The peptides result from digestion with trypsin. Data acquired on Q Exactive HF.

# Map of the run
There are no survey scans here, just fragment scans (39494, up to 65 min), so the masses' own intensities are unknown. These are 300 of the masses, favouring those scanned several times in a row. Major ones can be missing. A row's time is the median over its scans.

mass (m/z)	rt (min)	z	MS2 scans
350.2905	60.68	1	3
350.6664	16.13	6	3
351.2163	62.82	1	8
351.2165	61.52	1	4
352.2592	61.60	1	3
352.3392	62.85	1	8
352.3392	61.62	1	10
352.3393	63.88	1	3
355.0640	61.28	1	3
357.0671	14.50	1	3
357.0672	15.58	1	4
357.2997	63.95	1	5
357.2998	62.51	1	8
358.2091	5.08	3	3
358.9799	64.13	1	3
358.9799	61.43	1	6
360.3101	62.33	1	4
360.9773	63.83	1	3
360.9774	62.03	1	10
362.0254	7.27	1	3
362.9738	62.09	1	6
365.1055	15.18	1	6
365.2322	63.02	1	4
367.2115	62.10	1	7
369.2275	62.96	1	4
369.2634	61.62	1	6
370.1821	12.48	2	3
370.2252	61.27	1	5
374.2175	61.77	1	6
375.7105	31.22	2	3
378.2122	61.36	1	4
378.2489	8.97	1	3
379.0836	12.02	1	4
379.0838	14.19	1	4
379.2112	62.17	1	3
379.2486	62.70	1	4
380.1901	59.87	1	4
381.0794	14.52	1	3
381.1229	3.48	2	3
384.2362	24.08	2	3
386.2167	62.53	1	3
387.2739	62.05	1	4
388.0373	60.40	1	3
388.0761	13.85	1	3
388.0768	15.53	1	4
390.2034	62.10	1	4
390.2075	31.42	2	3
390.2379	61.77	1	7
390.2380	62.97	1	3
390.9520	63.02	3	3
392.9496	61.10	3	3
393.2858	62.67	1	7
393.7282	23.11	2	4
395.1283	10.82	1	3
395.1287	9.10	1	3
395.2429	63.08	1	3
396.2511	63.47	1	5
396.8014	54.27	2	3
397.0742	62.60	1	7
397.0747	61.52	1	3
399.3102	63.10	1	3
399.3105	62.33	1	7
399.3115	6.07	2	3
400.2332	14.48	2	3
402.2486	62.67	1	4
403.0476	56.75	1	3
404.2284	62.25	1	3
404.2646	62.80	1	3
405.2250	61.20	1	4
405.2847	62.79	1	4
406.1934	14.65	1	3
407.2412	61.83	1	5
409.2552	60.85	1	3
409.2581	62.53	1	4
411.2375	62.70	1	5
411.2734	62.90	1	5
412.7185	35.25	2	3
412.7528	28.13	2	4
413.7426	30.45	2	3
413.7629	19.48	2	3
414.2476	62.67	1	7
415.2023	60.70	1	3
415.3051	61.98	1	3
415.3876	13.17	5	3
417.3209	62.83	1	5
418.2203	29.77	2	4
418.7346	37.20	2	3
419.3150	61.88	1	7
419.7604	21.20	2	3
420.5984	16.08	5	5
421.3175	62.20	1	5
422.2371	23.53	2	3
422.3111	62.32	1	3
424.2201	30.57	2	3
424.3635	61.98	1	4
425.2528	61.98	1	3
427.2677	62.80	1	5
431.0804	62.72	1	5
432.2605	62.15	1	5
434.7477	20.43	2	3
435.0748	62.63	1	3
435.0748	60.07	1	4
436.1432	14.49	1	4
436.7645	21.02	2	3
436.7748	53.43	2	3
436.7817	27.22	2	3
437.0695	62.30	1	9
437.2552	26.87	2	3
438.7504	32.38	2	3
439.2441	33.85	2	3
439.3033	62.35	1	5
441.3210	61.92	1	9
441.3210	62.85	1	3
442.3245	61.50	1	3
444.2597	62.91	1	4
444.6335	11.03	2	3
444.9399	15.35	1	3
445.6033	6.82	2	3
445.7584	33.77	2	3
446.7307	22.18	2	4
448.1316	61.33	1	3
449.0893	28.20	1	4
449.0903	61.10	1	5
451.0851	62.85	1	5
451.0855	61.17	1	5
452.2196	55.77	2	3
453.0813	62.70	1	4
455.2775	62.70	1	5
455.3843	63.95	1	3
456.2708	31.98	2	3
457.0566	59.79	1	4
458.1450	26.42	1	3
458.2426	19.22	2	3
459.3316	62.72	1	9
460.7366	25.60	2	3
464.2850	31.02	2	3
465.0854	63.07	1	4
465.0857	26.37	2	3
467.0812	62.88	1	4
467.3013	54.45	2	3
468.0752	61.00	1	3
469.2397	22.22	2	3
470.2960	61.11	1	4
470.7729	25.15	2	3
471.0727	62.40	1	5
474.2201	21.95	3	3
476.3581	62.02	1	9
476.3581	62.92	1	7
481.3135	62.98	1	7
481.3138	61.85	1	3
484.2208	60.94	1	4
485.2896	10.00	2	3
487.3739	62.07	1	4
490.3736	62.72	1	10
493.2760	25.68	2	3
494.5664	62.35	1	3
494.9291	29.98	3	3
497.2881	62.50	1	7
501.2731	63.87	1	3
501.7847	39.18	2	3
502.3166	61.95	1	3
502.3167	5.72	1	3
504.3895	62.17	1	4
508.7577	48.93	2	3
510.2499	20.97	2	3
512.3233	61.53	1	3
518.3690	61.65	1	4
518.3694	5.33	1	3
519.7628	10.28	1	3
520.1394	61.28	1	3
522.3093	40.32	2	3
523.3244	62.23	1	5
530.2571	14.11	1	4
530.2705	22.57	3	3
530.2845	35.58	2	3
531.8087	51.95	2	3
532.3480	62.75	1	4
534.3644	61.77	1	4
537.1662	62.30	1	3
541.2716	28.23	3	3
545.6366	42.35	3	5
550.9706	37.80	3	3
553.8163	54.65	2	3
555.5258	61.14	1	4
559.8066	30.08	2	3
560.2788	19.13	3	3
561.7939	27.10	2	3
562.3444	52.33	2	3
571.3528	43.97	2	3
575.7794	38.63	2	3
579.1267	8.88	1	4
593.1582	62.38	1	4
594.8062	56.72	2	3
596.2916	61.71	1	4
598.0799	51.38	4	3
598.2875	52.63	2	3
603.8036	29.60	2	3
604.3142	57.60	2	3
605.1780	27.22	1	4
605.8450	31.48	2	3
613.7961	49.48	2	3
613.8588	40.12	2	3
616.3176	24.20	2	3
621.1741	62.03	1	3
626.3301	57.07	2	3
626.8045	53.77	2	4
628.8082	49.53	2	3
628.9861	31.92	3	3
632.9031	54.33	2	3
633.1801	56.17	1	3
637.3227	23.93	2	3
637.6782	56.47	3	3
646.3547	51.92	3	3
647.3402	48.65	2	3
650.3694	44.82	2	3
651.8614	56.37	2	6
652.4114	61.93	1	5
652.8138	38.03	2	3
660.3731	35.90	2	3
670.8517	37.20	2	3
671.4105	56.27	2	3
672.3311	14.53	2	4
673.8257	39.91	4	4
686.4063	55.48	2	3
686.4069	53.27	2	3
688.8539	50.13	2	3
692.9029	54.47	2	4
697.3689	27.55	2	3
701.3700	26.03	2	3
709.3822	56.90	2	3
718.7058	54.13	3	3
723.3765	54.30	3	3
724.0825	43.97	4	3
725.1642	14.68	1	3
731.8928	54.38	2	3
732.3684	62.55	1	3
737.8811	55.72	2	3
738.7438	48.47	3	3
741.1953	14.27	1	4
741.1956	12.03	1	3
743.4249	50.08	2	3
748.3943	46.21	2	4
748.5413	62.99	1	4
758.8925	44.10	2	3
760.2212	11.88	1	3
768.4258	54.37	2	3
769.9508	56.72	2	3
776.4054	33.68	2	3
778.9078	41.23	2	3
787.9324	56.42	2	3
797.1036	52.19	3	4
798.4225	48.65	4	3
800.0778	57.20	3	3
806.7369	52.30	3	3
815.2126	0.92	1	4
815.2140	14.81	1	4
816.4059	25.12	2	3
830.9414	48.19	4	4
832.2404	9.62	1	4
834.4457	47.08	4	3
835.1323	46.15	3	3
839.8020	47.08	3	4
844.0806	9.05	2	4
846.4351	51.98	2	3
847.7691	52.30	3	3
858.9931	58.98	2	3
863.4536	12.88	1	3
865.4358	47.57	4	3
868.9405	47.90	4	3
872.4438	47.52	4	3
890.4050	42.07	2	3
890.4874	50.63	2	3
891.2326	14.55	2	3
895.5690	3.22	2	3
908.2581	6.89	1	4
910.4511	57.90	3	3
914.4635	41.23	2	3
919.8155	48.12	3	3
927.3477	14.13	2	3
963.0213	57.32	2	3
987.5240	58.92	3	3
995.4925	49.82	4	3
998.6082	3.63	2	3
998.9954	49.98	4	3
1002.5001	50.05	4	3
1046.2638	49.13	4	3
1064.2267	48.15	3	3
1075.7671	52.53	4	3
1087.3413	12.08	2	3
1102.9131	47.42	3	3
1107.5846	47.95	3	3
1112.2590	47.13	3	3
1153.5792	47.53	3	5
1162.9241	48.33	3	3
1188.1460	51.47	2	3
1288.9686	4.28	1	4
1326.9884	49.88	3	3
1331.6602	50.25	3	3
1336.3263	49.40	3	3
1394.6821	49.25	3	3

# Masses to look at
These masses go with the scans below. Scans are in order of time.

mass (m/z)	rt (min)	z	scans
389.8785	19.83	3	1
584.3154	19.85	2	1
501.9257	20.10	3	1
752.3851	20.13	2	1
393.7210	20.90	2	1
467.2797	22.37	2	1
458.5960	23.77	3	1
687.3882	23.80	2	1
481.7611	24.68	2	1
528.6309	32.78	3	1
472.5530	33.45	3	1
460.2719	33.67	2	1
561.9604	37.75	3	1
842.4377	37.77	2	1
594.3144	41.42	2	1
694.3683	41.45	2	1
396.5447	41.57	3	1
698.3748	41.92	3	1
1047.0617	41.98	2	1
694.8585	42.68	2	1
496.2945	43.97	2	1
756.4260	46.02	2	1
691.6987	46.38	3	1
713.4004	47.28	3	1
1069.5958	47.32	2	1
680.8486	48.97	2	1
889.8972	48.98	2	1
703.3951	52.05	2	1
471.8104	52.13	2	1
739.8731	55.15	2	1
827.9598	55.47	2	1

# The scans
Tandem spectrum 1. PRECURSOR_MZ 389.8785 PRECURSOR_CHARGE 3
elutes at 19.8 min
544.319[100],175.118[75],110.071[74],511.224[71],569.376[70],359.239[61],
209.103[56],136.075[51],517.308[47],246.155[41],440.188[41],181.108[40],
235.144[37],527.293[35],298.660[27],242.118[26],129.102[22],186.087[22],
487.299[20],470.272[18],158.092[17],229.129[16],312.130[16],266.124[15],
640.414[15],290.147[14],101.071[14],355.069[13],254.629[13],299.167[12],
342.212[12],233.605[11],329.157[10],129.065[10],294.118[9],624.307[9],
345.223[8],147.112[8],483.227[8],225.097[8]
Assignments: 175.118 is y(1) +R, 246.155 is y(2) +A, 359.239 is y(3) +L, 487.299 is y(4) +Q, 544.319 is y(5) +G, 312.130 is b(3) +SSH, 440.188 is b(4) +Q, 511.224 is b(5) +A, 624.307 is b(6) +I, 158.092 is y(1)-NH3, 229.129 is y(2)-NH3, 342.212 is y(3)-NH3, 470.272 is y(4)-NH3, 527.293 is y(5)-NH3, 294.118 is b(3)-H2O, 483.227 is a(5), 186.087 is int. GQ, 225.097 is int. SH, 266.124 is int. HQ, 101.071 is imm. Q, 110.071 is imm. H
Best match: SSHQAIGQLAR, very strong

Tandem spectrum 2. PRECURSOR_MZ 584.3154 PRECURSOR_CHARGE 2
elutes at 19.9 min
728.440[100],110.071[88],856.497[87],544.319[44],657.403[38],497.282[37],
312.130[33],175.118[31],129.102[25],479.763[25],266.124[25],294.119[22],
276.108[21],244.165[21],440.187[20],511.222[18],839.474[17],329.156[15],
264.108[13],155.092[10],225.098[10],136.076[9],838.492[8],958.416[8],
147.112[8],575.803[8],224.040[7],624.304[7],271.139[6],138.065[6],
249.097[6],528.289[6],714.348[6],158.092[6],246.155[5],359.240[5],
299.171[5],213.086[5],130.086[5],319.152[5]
Same neutral mass as scan 1, in a different charge state and at about the same time. The peaks in common include that scan's b(3), b(4), b(5), b(6), y(1), y(2), y(3) and y(5).
Assignments: 175.118 is y(1) +R, 246.155 is y(2) +A, 359.240 is y(3) +L, 544.319 is y(5) +GQ, 657.403 is y(6) +I, 728.440 is y(7) +A, 856.497 is y(8) +Q, 497.282 is y(9)++ +H, 312.130 is b(3) +SSH, 440.187 is b(4) +Q, 511.222 is b(5) +A, 624.304 is b(6) +I, 158.092 is y(1)-NH3, 839.474 is y(8)-NH3, 294.119 is b(3)-H2O, 575.803 is precursor-NH3++, 225.098 is int. SH, 266.124 is int. HQ, 299.171 is int. IGQ, 110.071 is imm. H
Best match: SSHQAIGQLAR, very strong

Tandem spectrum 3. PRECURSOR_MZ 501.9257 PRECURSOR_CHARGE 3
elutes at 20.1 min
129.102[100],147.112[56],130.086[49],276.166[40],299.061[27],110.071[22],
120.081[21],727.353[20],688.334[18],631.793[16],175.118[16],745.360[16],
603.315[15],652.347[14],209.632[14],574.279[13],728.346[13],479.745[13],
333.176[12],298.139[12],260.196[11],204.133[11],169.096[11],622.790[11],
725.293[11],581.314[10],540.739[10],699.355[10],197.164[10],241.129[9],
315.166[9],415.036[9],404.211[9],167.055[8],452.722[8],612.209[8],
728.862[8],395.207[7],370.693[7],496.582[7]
Assignments: 147.112 is y(1) +K, 260.196 is y(2) +I, 204.133 is y(3)++ +F, 581.314 is y(4) +C[+71.0371], 652.347 is y(5) +A, 395.207 is y(6)++ +H, 452.722 is y(7)++ +D, 574.279 is y(9)++ +KD, 631.793 is y(10)++ +D, 688.334 is y(11)++ +L, 622.790 is b(10)++, 129.102 is y(1)-H2O, 130.086 is y(1)-NH3, 540.739 is b(9)-NH3++, 110.071 is imm. H, 120.081 is imm. F
Best match: KLDKDDHAC[+71.0371]FIK, strong

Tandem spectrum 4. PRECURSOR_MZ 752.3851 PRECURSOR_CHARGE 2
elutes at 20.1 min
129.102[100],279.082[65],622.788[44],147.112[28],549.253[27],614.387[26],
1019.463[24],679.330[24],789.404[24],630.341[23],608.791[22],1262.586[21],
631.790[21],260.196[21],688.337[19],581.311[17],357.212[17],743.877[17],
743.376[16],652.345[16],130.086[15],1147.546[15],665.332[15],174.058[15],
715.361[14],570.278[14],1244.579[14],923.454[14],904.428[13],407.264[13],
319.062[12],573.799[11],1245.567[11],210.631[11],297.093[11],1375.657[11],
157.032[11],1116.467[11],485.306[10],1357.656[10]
Same neutral mass as scan 3, in a different charge state and at about the same time. Shared peaks include scan 3's b(10)++, y(1), y(2), y(4), y(5), y(10)++ and y(11)++.
Assignments: 147.112 is y(1) +K, 260.196 is y(2) +I, 407.264 is y(3) +F, 581.311 is y(4) +C[+71.0371], 652.345 is y(5) +A, 789.404 is y(6) +H, 904.428 is y(7) +D, 1019.463 is y(8) +D, 1147.546 is y(9) +K, 1262.586 is y(10) +D, 631.790 is y(10)++, 1375.657 is y(11) +L, 688.337 is y(11)++, 357.212 is b(3) +KLD, 485.306 is b(4) +K, 715.361 is b(6) +DD, 923.454 is b(8) +HA, 549.253 is b(9)++ +C[+71.0371], 1244.579 is b(10) +F, 622.788 is b(10)++, 1357.656 is b(11) +I, 679.330 is b(11)++, 129.102 is y(1)-H2O, 130.086 is y(1)-NH3, 743.376 is precursor-H2O++, 743.877 is precursor-NH3++
Best match: KLDKDDHAC[+71.0371]FIK, strong

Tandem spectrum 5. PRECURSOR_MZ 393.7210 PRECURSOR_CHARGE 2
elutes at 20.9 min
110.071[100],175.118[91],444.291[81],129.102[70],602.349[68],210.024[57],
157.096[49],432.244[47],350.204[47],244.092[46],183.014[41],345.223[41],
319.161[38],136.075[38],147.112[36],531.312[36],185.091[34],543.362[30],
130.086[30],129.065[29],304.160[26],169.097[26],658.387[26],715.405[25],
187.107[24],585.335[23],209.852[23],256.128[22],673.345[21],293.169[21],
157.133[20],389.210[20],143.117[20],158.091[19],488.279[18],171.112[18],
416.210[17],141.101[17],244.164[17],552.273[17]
Assignments: 147.112 is y(1) +K, 319.161 is y(3) +GD, 432.244 is y(4) +L, 531.312 is y(5) +V, 602.349 is y(6) +A, 350.204 is y(7)++ +P, 185.091 is b(2) +SP, 256.128 is b(3) +A, 129.102 is y(1)-H2O, 130.086 is y(1)-NH3, 157.096 is a(2)
Best match: SPAVLGDK, very strong

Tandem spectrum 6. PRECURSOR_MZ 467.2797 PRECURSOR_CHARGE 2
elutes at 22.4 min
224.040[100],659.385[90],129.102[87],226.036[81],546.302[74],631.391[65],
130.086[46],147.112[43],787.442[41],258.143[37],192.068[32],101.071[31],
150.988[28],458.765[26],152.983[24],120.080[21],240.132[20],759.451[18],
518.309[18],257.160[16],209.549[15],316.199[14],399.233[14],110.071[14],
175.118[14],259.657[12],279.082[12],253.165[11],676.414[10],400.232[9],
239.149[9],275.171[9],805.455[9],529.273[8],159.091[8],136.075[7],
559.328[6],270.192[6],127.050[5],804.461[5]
Assignments: 147.112 is y(1) +K, 275.171 is y(2) +Q, 270.192 is b(2) +LR, 399.233 is b(3) +E, 546.302 is b(4) +F, 659.385 is b(5) +I, 787.442 is b(6) +Q, 129.102 is y(1)-H2O, 130.086 is y(1)-NH3, 257.160 is y(2)-H2O, 258.143 is y(2)-NH3, 253.165 is b(2)-NH3, 529.273 is b(4)-NH3, 518.309 is a(4), 631.391 is a(5), 759.451 is a(6), 458.765 is precursor-NH3++, 101.071 is imm. Q, 120.080 is imm. F
Best match: LREFIQK, very strong

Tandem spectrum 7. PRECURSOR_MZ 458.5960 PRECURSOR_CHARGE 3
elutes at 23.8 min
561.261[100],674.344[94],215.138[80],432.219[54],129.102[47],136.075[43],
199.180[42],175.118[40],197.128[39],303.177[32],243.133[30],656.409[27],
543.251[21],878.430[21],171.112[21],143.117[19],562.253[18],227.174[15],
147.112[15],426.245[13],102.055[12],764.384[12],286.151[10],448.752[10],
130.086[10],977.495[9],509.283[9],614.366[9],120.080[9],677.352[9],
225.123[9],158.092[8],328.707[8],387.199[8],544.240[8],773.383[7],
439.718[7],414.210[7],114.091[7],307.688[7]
Assignments: 175.118 is y(1) +R, 677.352 is y(6), 764.384 is y(7) +S, 878.430 is y(8) +N, 439.718 is y(8)++, 977.495 is y(9) +V, 227.174 is b(2) +LI, 158.092 is y(1)-NH3, 199.180 is a(2)
Best match: LIVAVNSDASTKR, very strong

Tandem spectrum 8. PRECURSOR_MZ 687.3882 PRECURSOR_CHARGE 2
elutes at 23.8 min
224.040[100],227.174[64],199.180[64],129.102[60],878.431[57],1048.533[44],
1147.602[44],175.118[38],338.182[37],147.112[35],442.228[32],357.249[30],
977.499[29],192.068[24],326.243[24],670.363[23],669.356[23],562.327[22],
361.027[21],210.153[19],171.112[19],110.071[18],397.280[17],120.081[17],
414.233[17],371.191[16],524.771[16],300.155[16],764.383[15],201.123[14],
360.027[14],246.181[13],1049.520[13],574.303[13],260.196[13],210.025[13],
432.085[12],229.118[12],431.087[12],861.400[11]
The same neutral mass as scan 7, in a different charge state and at about the same time. Shared peaks include scan 7's b(2), y(1), y(7), y(8) and y(9).
Assignments: 175.118 is y(1) +R, 562.327 is y(5), 764.383 is y(7) +SD, 878.431 is y(8) +N, 977.499 is y(9) +V, 1048.533 is y(10) +A, 524.771 is y(10)++, 1147.602 is y(11) +V, 574.303 is y(11)++, 227.174 is b(2) +LI, 326.243 is b(3) +V, 397.280 is b(4) +A, 861.400 is y(8)-NH3, 199.180 is a(2), 171.112 is int. VA
Best match: LIVAVNSDASTKR, very strong

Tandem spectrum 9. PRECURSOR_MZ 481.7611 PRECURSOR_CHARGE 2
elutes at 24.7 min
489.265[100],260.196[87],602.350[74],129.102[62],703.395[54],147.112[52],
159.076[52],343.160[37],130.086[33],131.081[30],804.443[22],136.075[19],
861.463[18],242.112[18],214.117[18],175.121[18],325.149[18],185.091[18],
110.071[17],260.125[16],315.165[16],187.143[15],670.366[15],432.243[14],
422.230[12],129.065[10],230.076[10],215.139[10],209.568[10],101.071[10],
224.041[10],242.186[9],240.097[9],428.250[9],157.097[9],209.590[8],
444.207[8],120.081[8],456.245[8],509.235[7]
Assignments: 147.112 is y(1) +K, 260.196 is y(2) +L, 432.243 is y(4) +GD, 489.265 is y(5) +G, 602.350 is y(6) +L, 703.395 is y(7) +T, 804.443 is y(8) +T, 861.463 is y(9) +G, 159.076 is b(2) +TG, 260.125 is b(3) +T, 129.102 is y(1)-H2O, 130.086 is y(1)-NH3, 242.186 is y(2)-H2O, 422.230 is y(9)-H2O++, 242.112 is b(3)-H2O, 343.160 is b(4)-H2O, 456.245 is b(5)-H2O, 131.081 is a(2), 187.143 is int. TL-CO, 215.139 is int. TL, 230.076 is int. GGD
Best match: TGTTLGGDLK, very strong

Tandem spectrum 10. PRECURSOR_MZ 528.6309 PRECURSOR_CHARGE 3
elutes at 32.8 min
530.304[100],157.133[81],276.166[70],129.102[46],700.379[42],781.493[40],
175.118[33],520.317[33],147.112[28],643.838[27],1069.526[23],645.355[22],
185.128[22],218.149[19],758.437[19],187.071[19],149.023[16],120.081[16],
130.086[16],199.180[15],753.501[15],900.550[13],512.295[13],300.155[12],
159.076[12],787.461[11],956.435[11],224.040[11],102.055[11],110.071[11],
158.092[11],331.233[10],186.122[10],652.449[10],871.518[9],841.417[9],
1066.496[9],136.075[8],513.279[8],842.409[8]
Assignments: 147.112 is y(1) +K, 218.149 is y(2) +A, 331.233 is y(3) +L, 787.461 is y(7), 643.838 is y(12)++, 700.379 is y(13)++ +I, 185.128 is b(2) +AI, 129.102 is y(1)-H2O, 130.086 is y(1)-NH3, 157.133 is a(2), 102.055 is imm. E
Best match: AIINGRGDEVVELAK, very strong

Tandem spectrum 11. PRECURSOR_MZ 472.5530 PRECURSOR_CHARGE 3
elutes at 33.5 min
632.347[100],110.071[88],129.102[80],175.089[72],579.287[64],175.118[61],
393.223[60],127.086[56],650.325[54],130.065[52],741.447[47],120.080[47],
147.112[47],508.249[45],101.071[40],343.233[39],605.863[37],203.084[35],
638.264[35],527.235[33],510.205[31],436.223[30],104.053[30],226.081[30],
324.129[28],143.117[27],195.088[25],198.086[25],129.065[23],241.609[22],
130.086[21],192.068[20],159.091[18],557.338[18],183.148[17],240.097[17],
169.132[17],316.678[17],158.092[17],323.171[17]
Assignments: 175.118 is y(1) +R, 393.223 is y(3) +AF, 508.249 is y(4) +D, 579.287 is y(5) +A, 650.325 is y(6) +A, 195.088 is b(2) +HG, 324.129 is b(3) +E, 510.205 is b(4) +W, 638.264 is b(5) +Q, 158.092 is y(1)-NH3, 101.071 is imm. Q, 110.071 is imm. H, 120.080 is imm. F, 159.091 is imm. W
Best match: HGEWQQAADAFR, very strong

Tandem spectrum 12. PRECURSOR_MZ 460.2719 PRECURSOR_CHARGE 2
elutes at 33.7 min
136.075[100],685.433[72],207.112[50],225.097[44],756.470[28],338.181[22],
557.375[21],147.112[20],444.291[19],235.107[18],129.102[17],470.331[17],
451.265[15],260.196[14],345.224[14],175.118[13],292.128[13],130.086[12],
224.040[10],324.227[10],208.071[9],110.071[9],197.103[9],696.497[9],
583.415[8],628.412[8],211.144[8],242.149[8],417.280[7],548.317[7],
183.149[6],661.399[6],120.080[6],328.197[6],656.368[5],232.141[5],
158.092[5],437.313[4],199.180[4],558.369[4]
Assignments: 175.118 is y(1) +R, 232.141 is y(2) +G, 345.224 is y(3) +L, 444.291 is y(4) +V, 557.375 is y(5) +L, 628.412 is y(6) +A, 685.433 is y(7) +G, 756.470 is y(8) +A, 235.107 is b(2) +YA, 292.128 is b(3) +G, 158.092 is y(1)-NH3, 328.197 is y(3)-NH3, 207.112 is a(2), 451.265 is precursor-H2O++, 242.149 is int. GAL, 136.075 is imm. Y
Best match: YAGALVLGR, very strong

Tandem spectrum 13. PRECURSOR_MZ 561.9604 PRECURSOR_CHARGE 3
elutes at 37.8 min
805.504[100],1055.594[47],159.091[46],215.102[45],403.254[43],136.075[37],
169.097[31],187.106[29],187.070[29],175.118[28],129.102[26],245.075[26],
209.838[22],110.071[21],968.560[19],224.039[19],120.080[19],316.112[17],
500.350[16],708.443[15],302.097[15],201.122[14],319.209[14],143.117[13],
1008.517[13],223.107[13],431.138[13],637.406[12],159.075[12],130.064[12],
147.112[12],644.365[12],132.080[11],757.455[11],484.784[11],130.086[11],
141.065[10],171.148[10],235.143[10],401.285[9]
Assignments: 175.118 is y(1) +R, 401.285 is y(3) +IL, 500.350 is y(4) +V, 637.406 is y(5) +H, 319.209 is y(5)++, 708.443 is y(6) +A, 805.504 is y(7) +P, 403.254 is y(7)++, 968.560 is y(8) +Y, 484.784 is y(8)++, 1055.594 is y(9) +S, 215.102 is b(2) +VD, 187.106 is a(2), 159.075 is int. DA-CO, 169.097 is int. PA, 187.070 is int. DA, 245.075 is int. DE, 302.097 is int. DAD, 316.112 is int. ADE, 431.138 is int. DADE, 110.071 is imm. H, 136.075 is imm. Y
Best match: VDADEVSYPAHVILR, very strong

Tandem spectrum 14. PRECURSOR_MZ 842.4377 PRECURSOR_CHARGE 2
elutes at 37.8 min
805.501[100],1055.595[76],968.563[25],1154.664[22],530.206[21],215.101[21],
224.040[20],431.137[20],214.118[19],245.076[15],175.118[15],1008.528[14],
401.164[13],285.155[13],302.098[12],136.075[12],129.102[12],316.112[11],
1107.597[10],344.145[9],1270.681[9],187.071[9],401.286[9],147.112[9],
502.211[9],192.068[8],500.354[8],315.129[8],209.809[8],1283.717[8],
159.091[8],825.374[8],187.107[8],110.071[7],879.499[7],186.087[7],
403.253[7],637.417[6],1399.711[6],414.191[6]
The same neutral mass as scan 13, in a different charge state and at about the same time. The peaks in common include that scan's y(1), y(3), y(4), y(5), y(7), y(7)++, y(8) and y(9).
Assignments: 175.118 is y(1) +R, 401.286 is y(3) +IL, 500.354 is y(4) +V, 637.417 is y(5) +H, 805.501 is y(7) +PA, 403.253 is y(7)++, 968.563 is y(8) +Y, 1055.595 is y(9) +S, 1154.664 is y(10) +V, 1283.717 is y(11) +E, 215.101 is b(2) +VD, 401.164 is b(4) +AD, 530.206 is b(5) +E, 187.107 is a(2), 502.211 is a(5), 187.071 is int. DA, 245.076 is int. DE, 302.098 is int. DAD, 316.112 is int. ADE, 344.145 is int. DEV, 431.137 is int. DADE, 110.071 is imm. H, 136.075 is imm. Y
Best match: VDADEVSYPAHVILR, very strong

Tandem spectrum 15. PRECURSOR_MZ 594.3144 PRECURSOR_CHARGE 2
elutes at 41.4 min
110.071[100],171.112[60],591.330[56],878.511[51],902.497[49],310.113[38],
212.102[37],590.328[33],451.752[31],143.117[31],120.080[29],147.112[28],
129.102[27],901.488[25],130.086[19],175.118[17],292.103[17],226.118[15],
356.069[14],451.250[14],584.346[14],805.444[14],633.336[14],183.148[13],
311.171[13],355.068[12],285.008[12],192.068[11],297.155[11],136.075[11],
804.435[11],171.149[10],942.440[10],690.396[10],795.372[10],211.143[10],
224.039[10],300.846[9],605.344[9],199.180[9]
Assignments: 147.112 is y(1) +K, 878.511 is y(8), 310.113 is b(3) +DGH, 795.372 is b(8), 942.440 is b(9) +F, 129.102 is y(1)-H2O, 130.086 is y(1)-NH3, 292.103 is b(3)-H2O, 633.336 is int. PLFAGF, 110.071 is imm. H, 120.080 is imm. F
Best match: DGHPLFAGFVK, strong

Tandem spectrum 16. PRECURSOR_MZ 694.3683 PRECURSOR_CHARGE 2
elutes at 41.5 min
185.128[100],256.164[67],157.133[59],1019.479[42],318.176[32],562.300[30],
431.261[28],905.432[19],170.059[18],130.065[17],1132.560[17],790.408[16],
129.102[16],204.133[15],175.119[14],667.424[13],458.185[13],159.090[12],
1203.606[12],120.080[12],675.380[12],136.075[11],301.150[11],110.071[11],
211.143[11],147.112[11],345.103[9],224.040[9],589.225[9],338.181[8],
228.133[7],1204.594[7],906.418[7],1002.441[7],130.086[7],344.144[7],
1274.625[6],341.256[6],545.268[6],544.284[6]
Assignments: 147.112 is y(1) +K, 204.133 is y(2) +G, 318.176 is y(3) +N, 431.261 is y(4) +L, 562.300 is y(5) +M, 675.380 is y(6) +I, 790.408 is y(7) +D, 905.432 is y(8) +D, 1019.479 is y(9) +N, 1132.560 is y(10) +L, 1203.606 is y(11) +A, 1274.625 is y(12) +A, 185.128 is b(2) +LA, 256.164 is b(3) +A, 129.102 is y(1)-H2O, 130.086 is y(1)-NH3, 301.150 is y(3)-NH3, 545.268 is y(5)-NH3, 1002.441 is y(9)-NH3, 157.133 is a(2), 228.133 is int. LN, 344.144 is int. DDI, 345.103 is int. NDD, 458.185 is int. LNDD
Best match: LAALNDDIMLNGK, very strong

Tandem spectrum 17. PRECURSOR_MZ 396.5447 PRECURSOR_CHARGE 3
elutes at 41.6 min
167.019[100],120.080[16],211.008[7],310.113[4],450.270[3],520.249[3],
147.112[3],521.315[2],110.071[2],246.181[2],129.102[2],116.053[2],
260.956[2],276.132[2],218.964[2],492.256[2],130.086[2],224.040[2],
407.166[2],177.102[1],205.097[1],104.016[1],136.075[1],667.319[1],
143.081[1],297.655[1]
Assignments: 147.112 is y(1) +K, 246.181 is y(2) +V, 450.270 is y(4) +GF, 310.113 is b(3) +DGH, 407.166 is b(4) +P, 520.249 is b(5) +L, 667.319 is b(6) +F, 129.102 is y(1)-H2O, 130.086 is y(1)-NH3, 492.256 is a(5), 276.132 is int. FAG, 110.071 is imm. H, 120.080 is imm. F
Best match: DGHPLFAGFVK, very strong

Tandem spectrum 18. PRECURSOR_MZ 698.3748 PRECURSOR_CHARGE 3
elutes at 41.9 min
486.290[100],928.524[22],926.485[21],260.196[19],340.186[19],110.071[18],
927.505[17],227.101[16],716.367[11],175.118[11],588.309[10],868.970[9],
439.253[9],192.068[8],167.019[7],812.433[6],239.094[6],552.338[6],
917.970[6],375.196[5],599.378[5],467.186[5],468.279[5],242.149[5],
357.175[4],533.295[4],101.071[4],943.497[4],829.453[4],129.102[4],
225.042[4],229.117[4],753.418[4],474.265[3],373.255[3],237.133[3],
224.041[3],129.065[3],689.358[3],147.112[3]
Assignments: 175.118 is y(1) +R, 375.196 is y(3) +AE, 474.265 is y(4) +V, 588.309 is y(5) +N, 716.367 is y(6) +Q, 829.453 is y(7) +L, 943.497 is y(8) +N, 812.433 is y(14)++, 868.970 is y(15)++ +I, 926.485 is y(16)++ +D, 129.065 is b(2) +GA, 242.149 is b(3) +I, 357.175 is b(4) +D, 917.970 is y(16)-NH3++, 101.071 is a(2)
Best match: GAIDINRPLAENLQNVAER, very strong

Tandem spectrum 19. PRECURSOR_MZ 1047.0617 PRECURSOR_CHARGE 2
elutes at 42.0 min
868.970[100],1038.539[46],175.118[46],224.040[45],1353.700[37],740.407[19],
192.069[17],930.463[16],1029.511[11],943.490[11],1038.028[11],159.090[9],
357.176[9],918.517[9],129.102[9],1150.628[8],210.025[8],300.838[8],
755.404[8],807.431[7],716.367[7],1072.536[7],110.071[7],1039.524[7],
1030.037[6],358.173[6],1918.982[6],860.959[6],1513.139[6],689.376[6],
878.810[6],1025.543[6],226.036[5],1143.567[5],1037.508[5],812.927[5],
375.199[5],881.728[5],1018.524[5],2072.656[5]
The same neutral mass as scan 18, at another charge and at about the same time. Shared peaks include scan 18's b(4), y(1), y(3), y(6), y(8) and y(15)++.
Assignments: 175.118 is y(1) +R, 375.199 is y(3) +AE, 716.367 is y(6) +QNV, 943.490 is y(8) +NL, 1072.536 is y(9) +E, 1143.567 is y(10) +A, 1353.700 is y(12) +PL, 755.404 is y(13)++ +R, 868.970 is y(15)++ +IN, 357.176 is b(4), 740.407 is b(7) +INR, 1150.628 is b(11), 689.376 is b(13)++ +NL, 1918.982 is b(18), 358.173 is y(3)-NH3, 1038.539 is precursor-NH3++
Best match: GAIDINRPLAENLQNVAER, very strong

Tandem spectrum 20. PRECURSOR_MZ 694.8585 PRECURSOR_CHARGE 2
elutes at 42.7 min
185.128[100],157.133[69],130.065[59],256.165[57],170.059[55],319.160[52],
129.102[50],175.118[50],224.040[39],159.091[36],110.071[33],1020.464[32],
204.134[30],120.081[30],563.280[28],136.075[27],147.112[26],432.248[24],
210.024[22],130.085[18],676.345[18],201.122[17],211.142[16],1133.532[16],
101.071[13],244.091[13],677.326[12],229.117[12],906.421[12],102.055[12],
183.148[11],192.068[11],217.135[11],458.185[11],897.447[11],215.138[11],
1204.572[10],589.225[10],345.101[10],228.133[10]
Against scan 16, the neutral mass is about 0.98 Da heavier. The peaks in common include scan 16's b(2), b(3), y(1) and y(2). Moved by the same mass: scan 16's y(3) to 319.160, y(4) to 432.248, y(5) to 563.280, y(8) to 906.421, y(9) to 1020.464.
Assignments: 147.112 is y(1) +K, 204.134 is y(2) +G, 319.160 is y(3) +N[+0.9840], 432.248 is y(4) +L, 563.280 is y(5) +M, 906.421 is y(8) +DDI, 1020.464 is y(9) +N, 1133.532 is y(10) +L, 1204.572 is y(11) +A, 185.128 is b(2) +LA, 256.165 is b(3) +A, 129.102 is y(1)-H2O, 130.085 is y(1)-NH3, 157.133 is a(2), 201.122 is int. DI-CO, 228.133 is int. LN, 229.117 is int. DI, 345.101 is int. NDD, 458.185 is int. LNDD
Best match: LAALNDDIMLN[+0.9840]GK, very strong

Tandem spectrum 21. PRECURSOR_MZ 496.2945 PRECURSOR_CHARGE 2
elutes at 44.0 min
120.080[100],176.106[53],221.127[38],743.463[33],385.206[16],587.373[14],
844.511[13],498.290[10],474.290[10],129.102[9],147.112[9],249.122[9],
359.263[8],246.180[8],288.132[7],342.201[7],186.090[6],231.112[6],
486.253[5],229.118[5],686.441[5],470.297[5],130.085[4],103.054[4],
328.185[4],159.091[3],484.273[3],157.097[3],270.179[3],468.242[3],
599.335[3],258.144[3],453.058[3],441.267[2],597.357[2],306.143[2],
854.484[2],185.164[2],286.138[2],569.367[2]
Assignments: 147.112 is y(1) +K, 246.180 is y(2) +V, 359.263 is y(3) +L, 474.290 is y(4) +D, 587.373 is y(5) +I, 686.441 is y(6) +V, 743.463 is y(7) +G, 844.511 is y(8) +T, 249.122 is b(2) +FT, 306.143 is b(3) +G, 129.102 is y(1)-H2O, 130.085 is y(1)-NH3, 569.367 is y(5)-H2O, 231.112 is b(2)-H2O, 288.132 is b(3)-H2O, 221.127 is a(2), 157.097 is int. GV, 229.118 is int. ID, 258.144 is int. TGV, 270.179 is int. GVI, 328.185 is int. VID, 342.201 is int. IDL, 385.206 is int. GVID, 441.267 is int. VIDL, 120.080 is imm. F
Best match: FTGVIDLVK, very strong

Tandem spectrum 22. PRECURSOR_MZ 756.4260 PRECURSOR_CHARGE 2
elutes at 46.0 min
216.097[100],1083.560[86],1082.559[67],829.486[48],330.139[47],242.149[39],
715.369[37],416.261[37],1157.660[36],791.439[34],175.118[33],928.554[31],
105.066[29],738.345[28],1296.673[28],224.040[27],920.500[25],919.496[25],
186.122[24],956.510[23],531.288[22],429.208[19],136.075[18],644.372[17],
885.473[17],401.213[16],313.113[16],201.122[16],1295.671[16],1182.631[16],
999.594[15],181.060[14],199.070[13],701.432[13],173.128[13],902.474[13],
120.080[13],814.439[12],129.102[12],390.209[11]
Assignments: 175.118 is y(1) +R, 390.209 is y(4) +SGA, 715.369 is y(7) +PLD, 814.439 is y(8) +V, 885.473 is y(9) +A, 956.510 is y(10) +A, 201.122 is b(2) +TV, 173.128 is a(2)
Best match: TVLEIAAVPLDSGAR, strong

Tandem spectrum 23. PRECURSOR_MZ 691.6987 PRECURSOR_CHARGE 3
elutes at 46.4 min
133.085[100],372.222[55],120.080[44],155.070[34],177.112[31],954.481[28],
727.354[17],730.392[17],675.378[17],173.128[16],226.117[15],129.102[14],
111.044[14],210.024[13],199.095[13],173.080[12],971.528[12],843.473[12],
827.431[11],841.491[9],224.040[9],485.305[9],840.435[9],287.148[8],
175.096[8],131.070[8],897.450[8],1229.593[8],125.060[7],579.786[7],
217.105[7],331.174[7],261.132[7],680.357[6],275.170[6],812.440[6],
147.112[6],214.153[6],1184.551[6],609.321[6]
Assignments: 147.112 is y(1) +K, 275.170 is y(2) +Q, 372.222 is y(3) +P, 485.305 is y(4) +L, 730.392 is y(6) +C[+71.0371]A, 843.473 is y(7) +L, 971.528 is y(9) +GA, 727.354 is b(7), 840.435 is b(8) +L, 897.450 is b(9) +G, 954.481 is b(10) +G, 579.786 is b(12)++ +FG, 1229.593 is b(13) +A, 129.102 is y(1)-H2O, 812.440 is a(8), 120.080 is imm. F
Best match: RPEVMGGLGGFGALC[+71.0371]ALPQK isolated at M+1, strong

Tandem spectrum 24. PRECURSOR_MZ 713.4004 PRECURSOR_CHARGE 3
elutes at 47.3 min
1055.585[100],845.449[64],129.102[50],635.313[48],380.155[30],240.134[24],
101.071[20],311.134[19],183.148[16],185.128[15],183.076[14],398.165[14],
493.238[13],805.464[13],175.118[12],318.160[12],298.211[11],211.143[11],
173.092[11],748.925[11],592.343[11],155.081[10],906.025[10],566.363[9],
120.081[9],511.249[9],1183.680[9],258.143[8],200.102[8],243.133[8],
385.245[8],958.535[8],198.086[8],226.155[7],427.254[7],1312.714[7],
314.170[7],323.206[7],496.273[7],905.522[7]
Assignments: 175.118 is y(1) +R, 635.313 is y(5), 318.160 is y(5)++, 845.449 is y(7) +PL, 958.535 is y(8) +L, 1055.585 is y(9) +P, 1183.680 is y(10) +K, 592.343 is y(10)++, 1312.714 is y(11) +E, 748.925 is y(13)++ +AL, 805.464 is y(14)++ +L, 905.522 is y(16)++ +SL, 183.076 is b(2)-H2O, 311.134 is b(3)-H2O, 398.165 is b(4)-H2O, 511.249 is b(5)-H2O, 173.092 is a(2), 183.148 is int. PL-CO, 185.128 is int. LA, 200.102 is int. AQ, 211.143 is int. PL, 226.155 is int. KP, 240.134 is int. EK-H2O, 243.133 is int. LE, 258.143 is int. EK, 298.211 is int. LLA, 314.170 is int. ALE, 385.245 is int. SLLA, 427.254 is int. LALE, 101.071 is imm. Q, 906.025 is y(16)++ isotope
Best match: EAQSLLALEKPLPLPAYER, very strong

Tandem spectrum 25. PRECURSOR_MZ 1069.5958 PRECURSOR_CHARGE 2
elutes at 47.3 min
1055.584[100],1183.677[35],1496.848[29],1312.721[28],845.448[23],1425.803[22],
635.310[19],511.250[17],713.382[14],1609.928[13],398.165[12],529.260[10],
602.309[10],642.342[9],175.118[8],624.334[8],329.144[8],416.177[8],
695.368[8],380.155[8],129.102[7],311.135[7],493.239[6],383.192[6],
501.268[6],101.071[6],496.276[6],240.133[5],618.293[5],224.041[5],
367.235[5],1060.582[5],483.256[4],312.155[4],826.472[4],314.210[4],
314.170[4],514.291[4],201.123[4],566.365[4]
The same neutral mass as scan 24, at another charge and at about the same time. Shared peaks include scan 24's y(1), y(5), y(7), y(9), y(10) and y(11).
Assignments: 175.118 is y(1) +R, 635.310 is y(5), 845.448 is y(7) +PL, 1055.584 is y(9) +PL, 1183.677 is y(10) +K, 1312.721 is y(11) +E, 1425.803 is y(12) +L, 1496.848 is y(13) +A, 1609.928 is y(14) +L, 329.144 is b(3) +EAQ, 416.177 is b(4) +S, 529.260 is b(5) +L, 642.342 is b(6) +L, 713.382 is b(7) +A, 826.472 is b(8) +L, 618.293 is y(5)-NH3, 311.135 is b(3)-H2O, 398.165 is b(4)-H2O, 511.250 is b(5)-H2O, 624.334 is b(6)-H2O, 695.368 is b(7)-H2O, 501.268 is a(5), 1060.582 is precursor-H2O++, 201.123 is int. SL, 314.170 is int. ALE, 101.071 is imm. Q
Best match: EAQSLLALEKPLPLPAYER, very strong

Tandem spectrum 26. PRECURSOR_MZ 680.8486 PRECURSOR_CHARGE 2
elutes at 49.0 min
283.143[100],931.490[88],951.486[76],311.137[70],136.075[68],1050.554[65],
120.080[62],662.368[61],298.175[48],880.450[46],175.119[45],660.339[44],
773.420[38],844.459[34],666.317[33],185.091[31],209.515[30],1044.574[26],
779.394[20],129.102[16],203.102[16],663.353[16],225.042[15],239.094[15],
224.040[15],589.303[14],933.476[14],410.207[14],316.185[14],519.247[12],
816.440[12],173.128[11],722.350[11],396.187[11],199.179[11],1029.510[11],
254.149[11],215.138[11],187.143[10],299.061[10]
Assignments: 175.119 is y(1) +R, 519.247 is y(4) +QSE, 666.317 is y(5) +F, 779.394 is y(6) +L, 880.450 is y(7) +T, 951.486 is y(8) +A, 1050.554 is y(9) +V, 311.137 is b(2) +FY, 410.207 is b(3) +V, 933.476 is y(8)-H2O, 283.143 is a(2), 187.143 is int. TL-CO, 215.138 is int. TL, 120.080 is imm. F, 136.075 is imm. Y
Best match: FYVATLFQSER, very strong
Probable second peptide in the scan: TTLLSAIANATQR, charge 2, m/z 680.38; its peaks: 203.102 is b(2), 316.185 is b(3), 589.303 is y(5), 660.339 is y(6), 773.420 is y(7), 844.459 is y(8), 931.490 is y(9), 1044.574 is y(10)

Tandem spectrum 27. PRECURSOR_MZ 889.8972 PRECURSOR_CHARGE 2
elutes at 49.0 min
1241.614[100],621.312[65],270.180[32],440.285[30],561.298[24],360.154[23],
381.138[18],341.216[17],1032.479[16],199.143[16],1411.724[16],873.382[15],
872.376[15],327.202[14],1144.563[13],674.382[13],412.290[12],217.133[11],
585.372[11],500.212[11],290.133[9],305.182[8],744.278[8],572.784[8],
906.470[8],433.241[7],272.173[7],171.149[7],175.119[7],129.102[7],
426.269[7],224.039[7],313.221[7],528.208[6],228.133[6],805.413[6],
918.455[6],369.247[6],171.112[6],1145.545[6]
Assignments: 305.182 is y(3) +ASK, 433.241 is y(4) +Q, 561.298 is y(6) +GA, 674.382 is y(7) +I, 805.413 is y(8) +M, 906.470 is y(9) +T, 381.138 is b(4), 528.208 is b(5) +F, 744.278 is b(7) +DT, 129.102 is y(1)-H2O, 500.212 is a(5)
Best match: [-17.0265]-QGDPFDTETMIGAQASK, very strong
Probable second peptide in the scan: VVAVGLPPESMDLSIPR, charge 2, m/z 890.49; its peaks: 175.119 is y(1), 199.143 is b(2), 270.180 is b(3), 272.173 is y(2), 369.247 is b(4), 426.269 is b(5), 585.372 is y(5), 1144.563 is y(10), 1241.614 is y(11), 1411.724 is y(13)

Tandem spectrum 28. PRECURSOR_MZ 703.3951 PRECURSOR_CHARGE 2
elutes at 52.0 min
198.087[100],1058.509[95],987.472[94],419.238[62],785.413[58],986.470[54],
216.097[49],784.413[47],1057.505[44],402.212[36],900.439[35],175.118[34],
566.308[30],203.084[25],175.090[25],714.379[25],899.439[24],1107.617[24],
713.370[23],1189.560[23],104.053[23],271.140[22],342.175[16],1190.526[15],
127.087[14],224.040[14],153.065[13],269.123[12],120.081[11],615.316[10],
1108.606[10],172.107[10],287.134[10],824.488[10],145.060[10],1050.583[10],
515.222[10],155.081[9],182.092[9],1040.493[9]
Assignments: 175.118 is y(1) +R, 824.488 is y(6), 1050.583 is y(8) +PE, 1107.617 is y(9) +G, 182.092 is b(2)-H2O, 172.107 is a(2), 120.081 is imm. F
Best match: QAVGPEFILIYR, strong

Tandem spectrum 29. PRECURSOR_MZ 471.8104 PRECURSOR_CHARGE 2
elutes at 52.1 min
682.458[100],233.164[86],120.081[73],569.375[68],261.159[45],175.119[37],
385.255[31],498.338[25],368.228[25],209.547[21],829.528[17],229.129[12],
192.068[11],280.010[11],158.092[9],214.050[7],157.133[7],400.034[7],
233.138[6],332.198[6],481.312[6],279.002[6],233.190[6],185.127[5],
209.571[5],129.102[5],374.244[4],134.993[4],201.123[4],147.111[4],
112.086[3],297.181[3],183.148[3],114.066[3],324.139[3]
Assignments: 175.119 is y(1) +R, 385.255 is y(3) +PL, 498.338 is y(4) +L, 569.375 is y(5) +A, 682.458 is y(6) +L, 829.528 is y(7) +F, 261.159 is b(2) +LF, 374.244 is b(3) +L, 158.092 is y(1)-NH3, 368.228 is y(3)-NH3, 481.312 is y(4)-NH3, 233.164 is a(2), 157.133 is int. LA-CO, 185.127 is int. LA, 332.198 is int. FLA, 112.086 is imm. R-NH3, 120.081 is imm. F
Best match: LFLALPLR, very strong

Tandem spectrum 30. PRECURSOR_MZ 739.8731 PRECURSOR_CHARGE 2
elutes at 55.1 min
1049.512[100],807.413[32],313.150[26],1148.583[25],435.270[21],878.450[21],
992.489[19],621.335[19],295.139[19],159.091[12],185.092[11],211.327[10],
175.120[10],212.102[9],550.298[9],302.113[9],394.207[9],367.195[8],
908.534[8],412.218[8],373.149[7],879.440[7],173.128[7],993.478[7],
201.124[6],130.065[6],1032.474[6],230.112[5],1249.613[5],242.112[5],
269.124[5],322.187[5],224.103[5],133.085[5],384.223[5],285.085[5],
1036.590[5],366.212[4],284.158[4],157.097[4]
Assignments: 175.120 is y(1) +R, 322.187 is y(2) +F, 435.270 is y(3) +L, 550.298 is y(4) +D, 621.335 is y(5) +A, 807.413 is y(6) +W, 878.450 is y(7) +A, 992.489 is y(8) +N, 1049.512 is y(9) +G, 1148.583 is y(10) +V, 1249.613 is y(11) +T, 230.112 is b(3) +AGT, 1032.474 is y(9)-NH3, 212.102 is b(3)-H2O, 313.150 is b(4)-H2O, 412.218 is b(5)-H2O, 157.097 is int. VG, 173.128 is int. TV-CO, 201.124 is int. TV, 373.149 is int. WAD, 159.091 is imm. W
Best match: AGTTVGNAWADLFR, very strong

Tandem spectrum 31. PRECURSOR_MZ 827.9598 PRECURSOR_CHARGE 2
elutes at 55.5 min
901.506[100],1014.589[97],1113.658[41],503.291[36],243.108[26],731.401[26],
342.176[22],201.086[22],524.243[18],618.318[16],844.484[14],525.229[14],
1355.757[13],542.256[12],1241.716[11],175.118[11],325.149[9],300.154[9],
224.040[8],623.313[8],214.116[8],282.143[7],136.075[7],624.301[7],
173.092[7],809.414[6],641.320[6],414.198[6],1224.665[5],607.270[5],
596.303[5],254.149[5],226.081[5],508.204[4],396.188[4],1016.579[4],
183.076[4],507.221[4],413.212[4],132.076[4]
Assignments: 175.118 is y(1) +R, 503.291 is y(5), 618.318 is y(6) +D, 731.401 is y(7) +L, 844.484 is y(8) +L, 901.506 is y(9) +G, 1014.589 is y(10) +I, 1113.658 is y(11) +V, 1241.716 is y(12) +Q, 1355.757 is y(13) +N, 201.086 is b(2) +EA, 300.154 is b(3) +V, 414.198 is b(4) +N, 542.256 is b(5) +Q, 641.320 is b(6) +V, 183.076 is b(2)-H2O, 282.143 is b(3)-H2O, 396.188 is b(4)-H2O, 524.243 is b(5)-H2O, 525.229 is b(5)-NH3, 623.313 is b(6)-H2O, 624.301 is b(6)-NH3, 173.092 is a(2), 214.116 is int. VN, 243.108 is int. NQ, 342.176 is int. VNQ, 413.212 is int. AVNQ
Best match: EAVNQVIGLLDSGALR, very strong

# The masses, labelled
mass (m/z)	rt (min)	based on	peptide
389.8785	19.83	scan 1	SSHQAIGQLAR
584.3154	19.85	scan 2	SSHQAIGQLAR
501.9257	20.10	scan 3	KLDKDDHAC[+71.0371]FIK
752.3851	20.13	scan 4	KLDKDDHAC[+71.0371]FIK
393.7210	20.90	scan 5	SPAVLGDK
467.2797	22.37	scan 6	LREFIQK
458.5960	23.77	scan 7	LIVAVNSDASTKR
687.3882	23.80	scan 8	LIVAVNSDASTKR
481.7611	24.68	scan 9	TGTTLGGDLK
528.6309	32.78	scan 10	AIINGRGDEVVELAK
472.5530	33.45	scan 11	HGEWQQAADAFR
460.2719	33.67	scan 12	YAGALVLGR
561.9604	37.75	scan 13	VDADEVSYPAHVILR
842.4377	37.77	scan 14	VDADEVSYPAHVILR
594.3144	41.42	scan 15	DGHPLFAGFVK
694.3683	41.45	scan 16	LAALNDDIMLNGK
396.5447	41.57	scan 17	DGHPLFAGFVK
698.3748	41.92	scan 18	GAIDINRPLAENLQNVAER
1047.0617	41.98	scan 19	GAIDINRPLAENLQNVAER
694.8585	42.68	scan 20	LAALNDDIMLN[+0.9840]GK
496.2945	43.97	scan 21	FTGVIDLVK
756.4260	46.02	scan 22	TVLEIAAVPLDSGAR
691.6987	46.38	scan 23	RPEVMGGLGGFGALC[+71.0371]ALPQK isolated at M+1
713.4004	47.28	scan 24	EAQSLLALEKPLPLPAYER
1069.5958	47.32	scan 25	EAQSLLALEKPLPLPAYER
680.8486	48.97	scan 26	FYVATLFQSER
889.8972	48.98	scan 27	[-17.0265]-QGDPFDTETMIGAQASK
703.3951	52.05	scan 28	QAVGPEFILIYR
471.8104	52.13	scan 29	LFLALPLR
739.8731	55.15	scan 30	AGTTVGNAWADLFR
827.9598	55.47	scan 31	EAVNQVIGLLDSGALR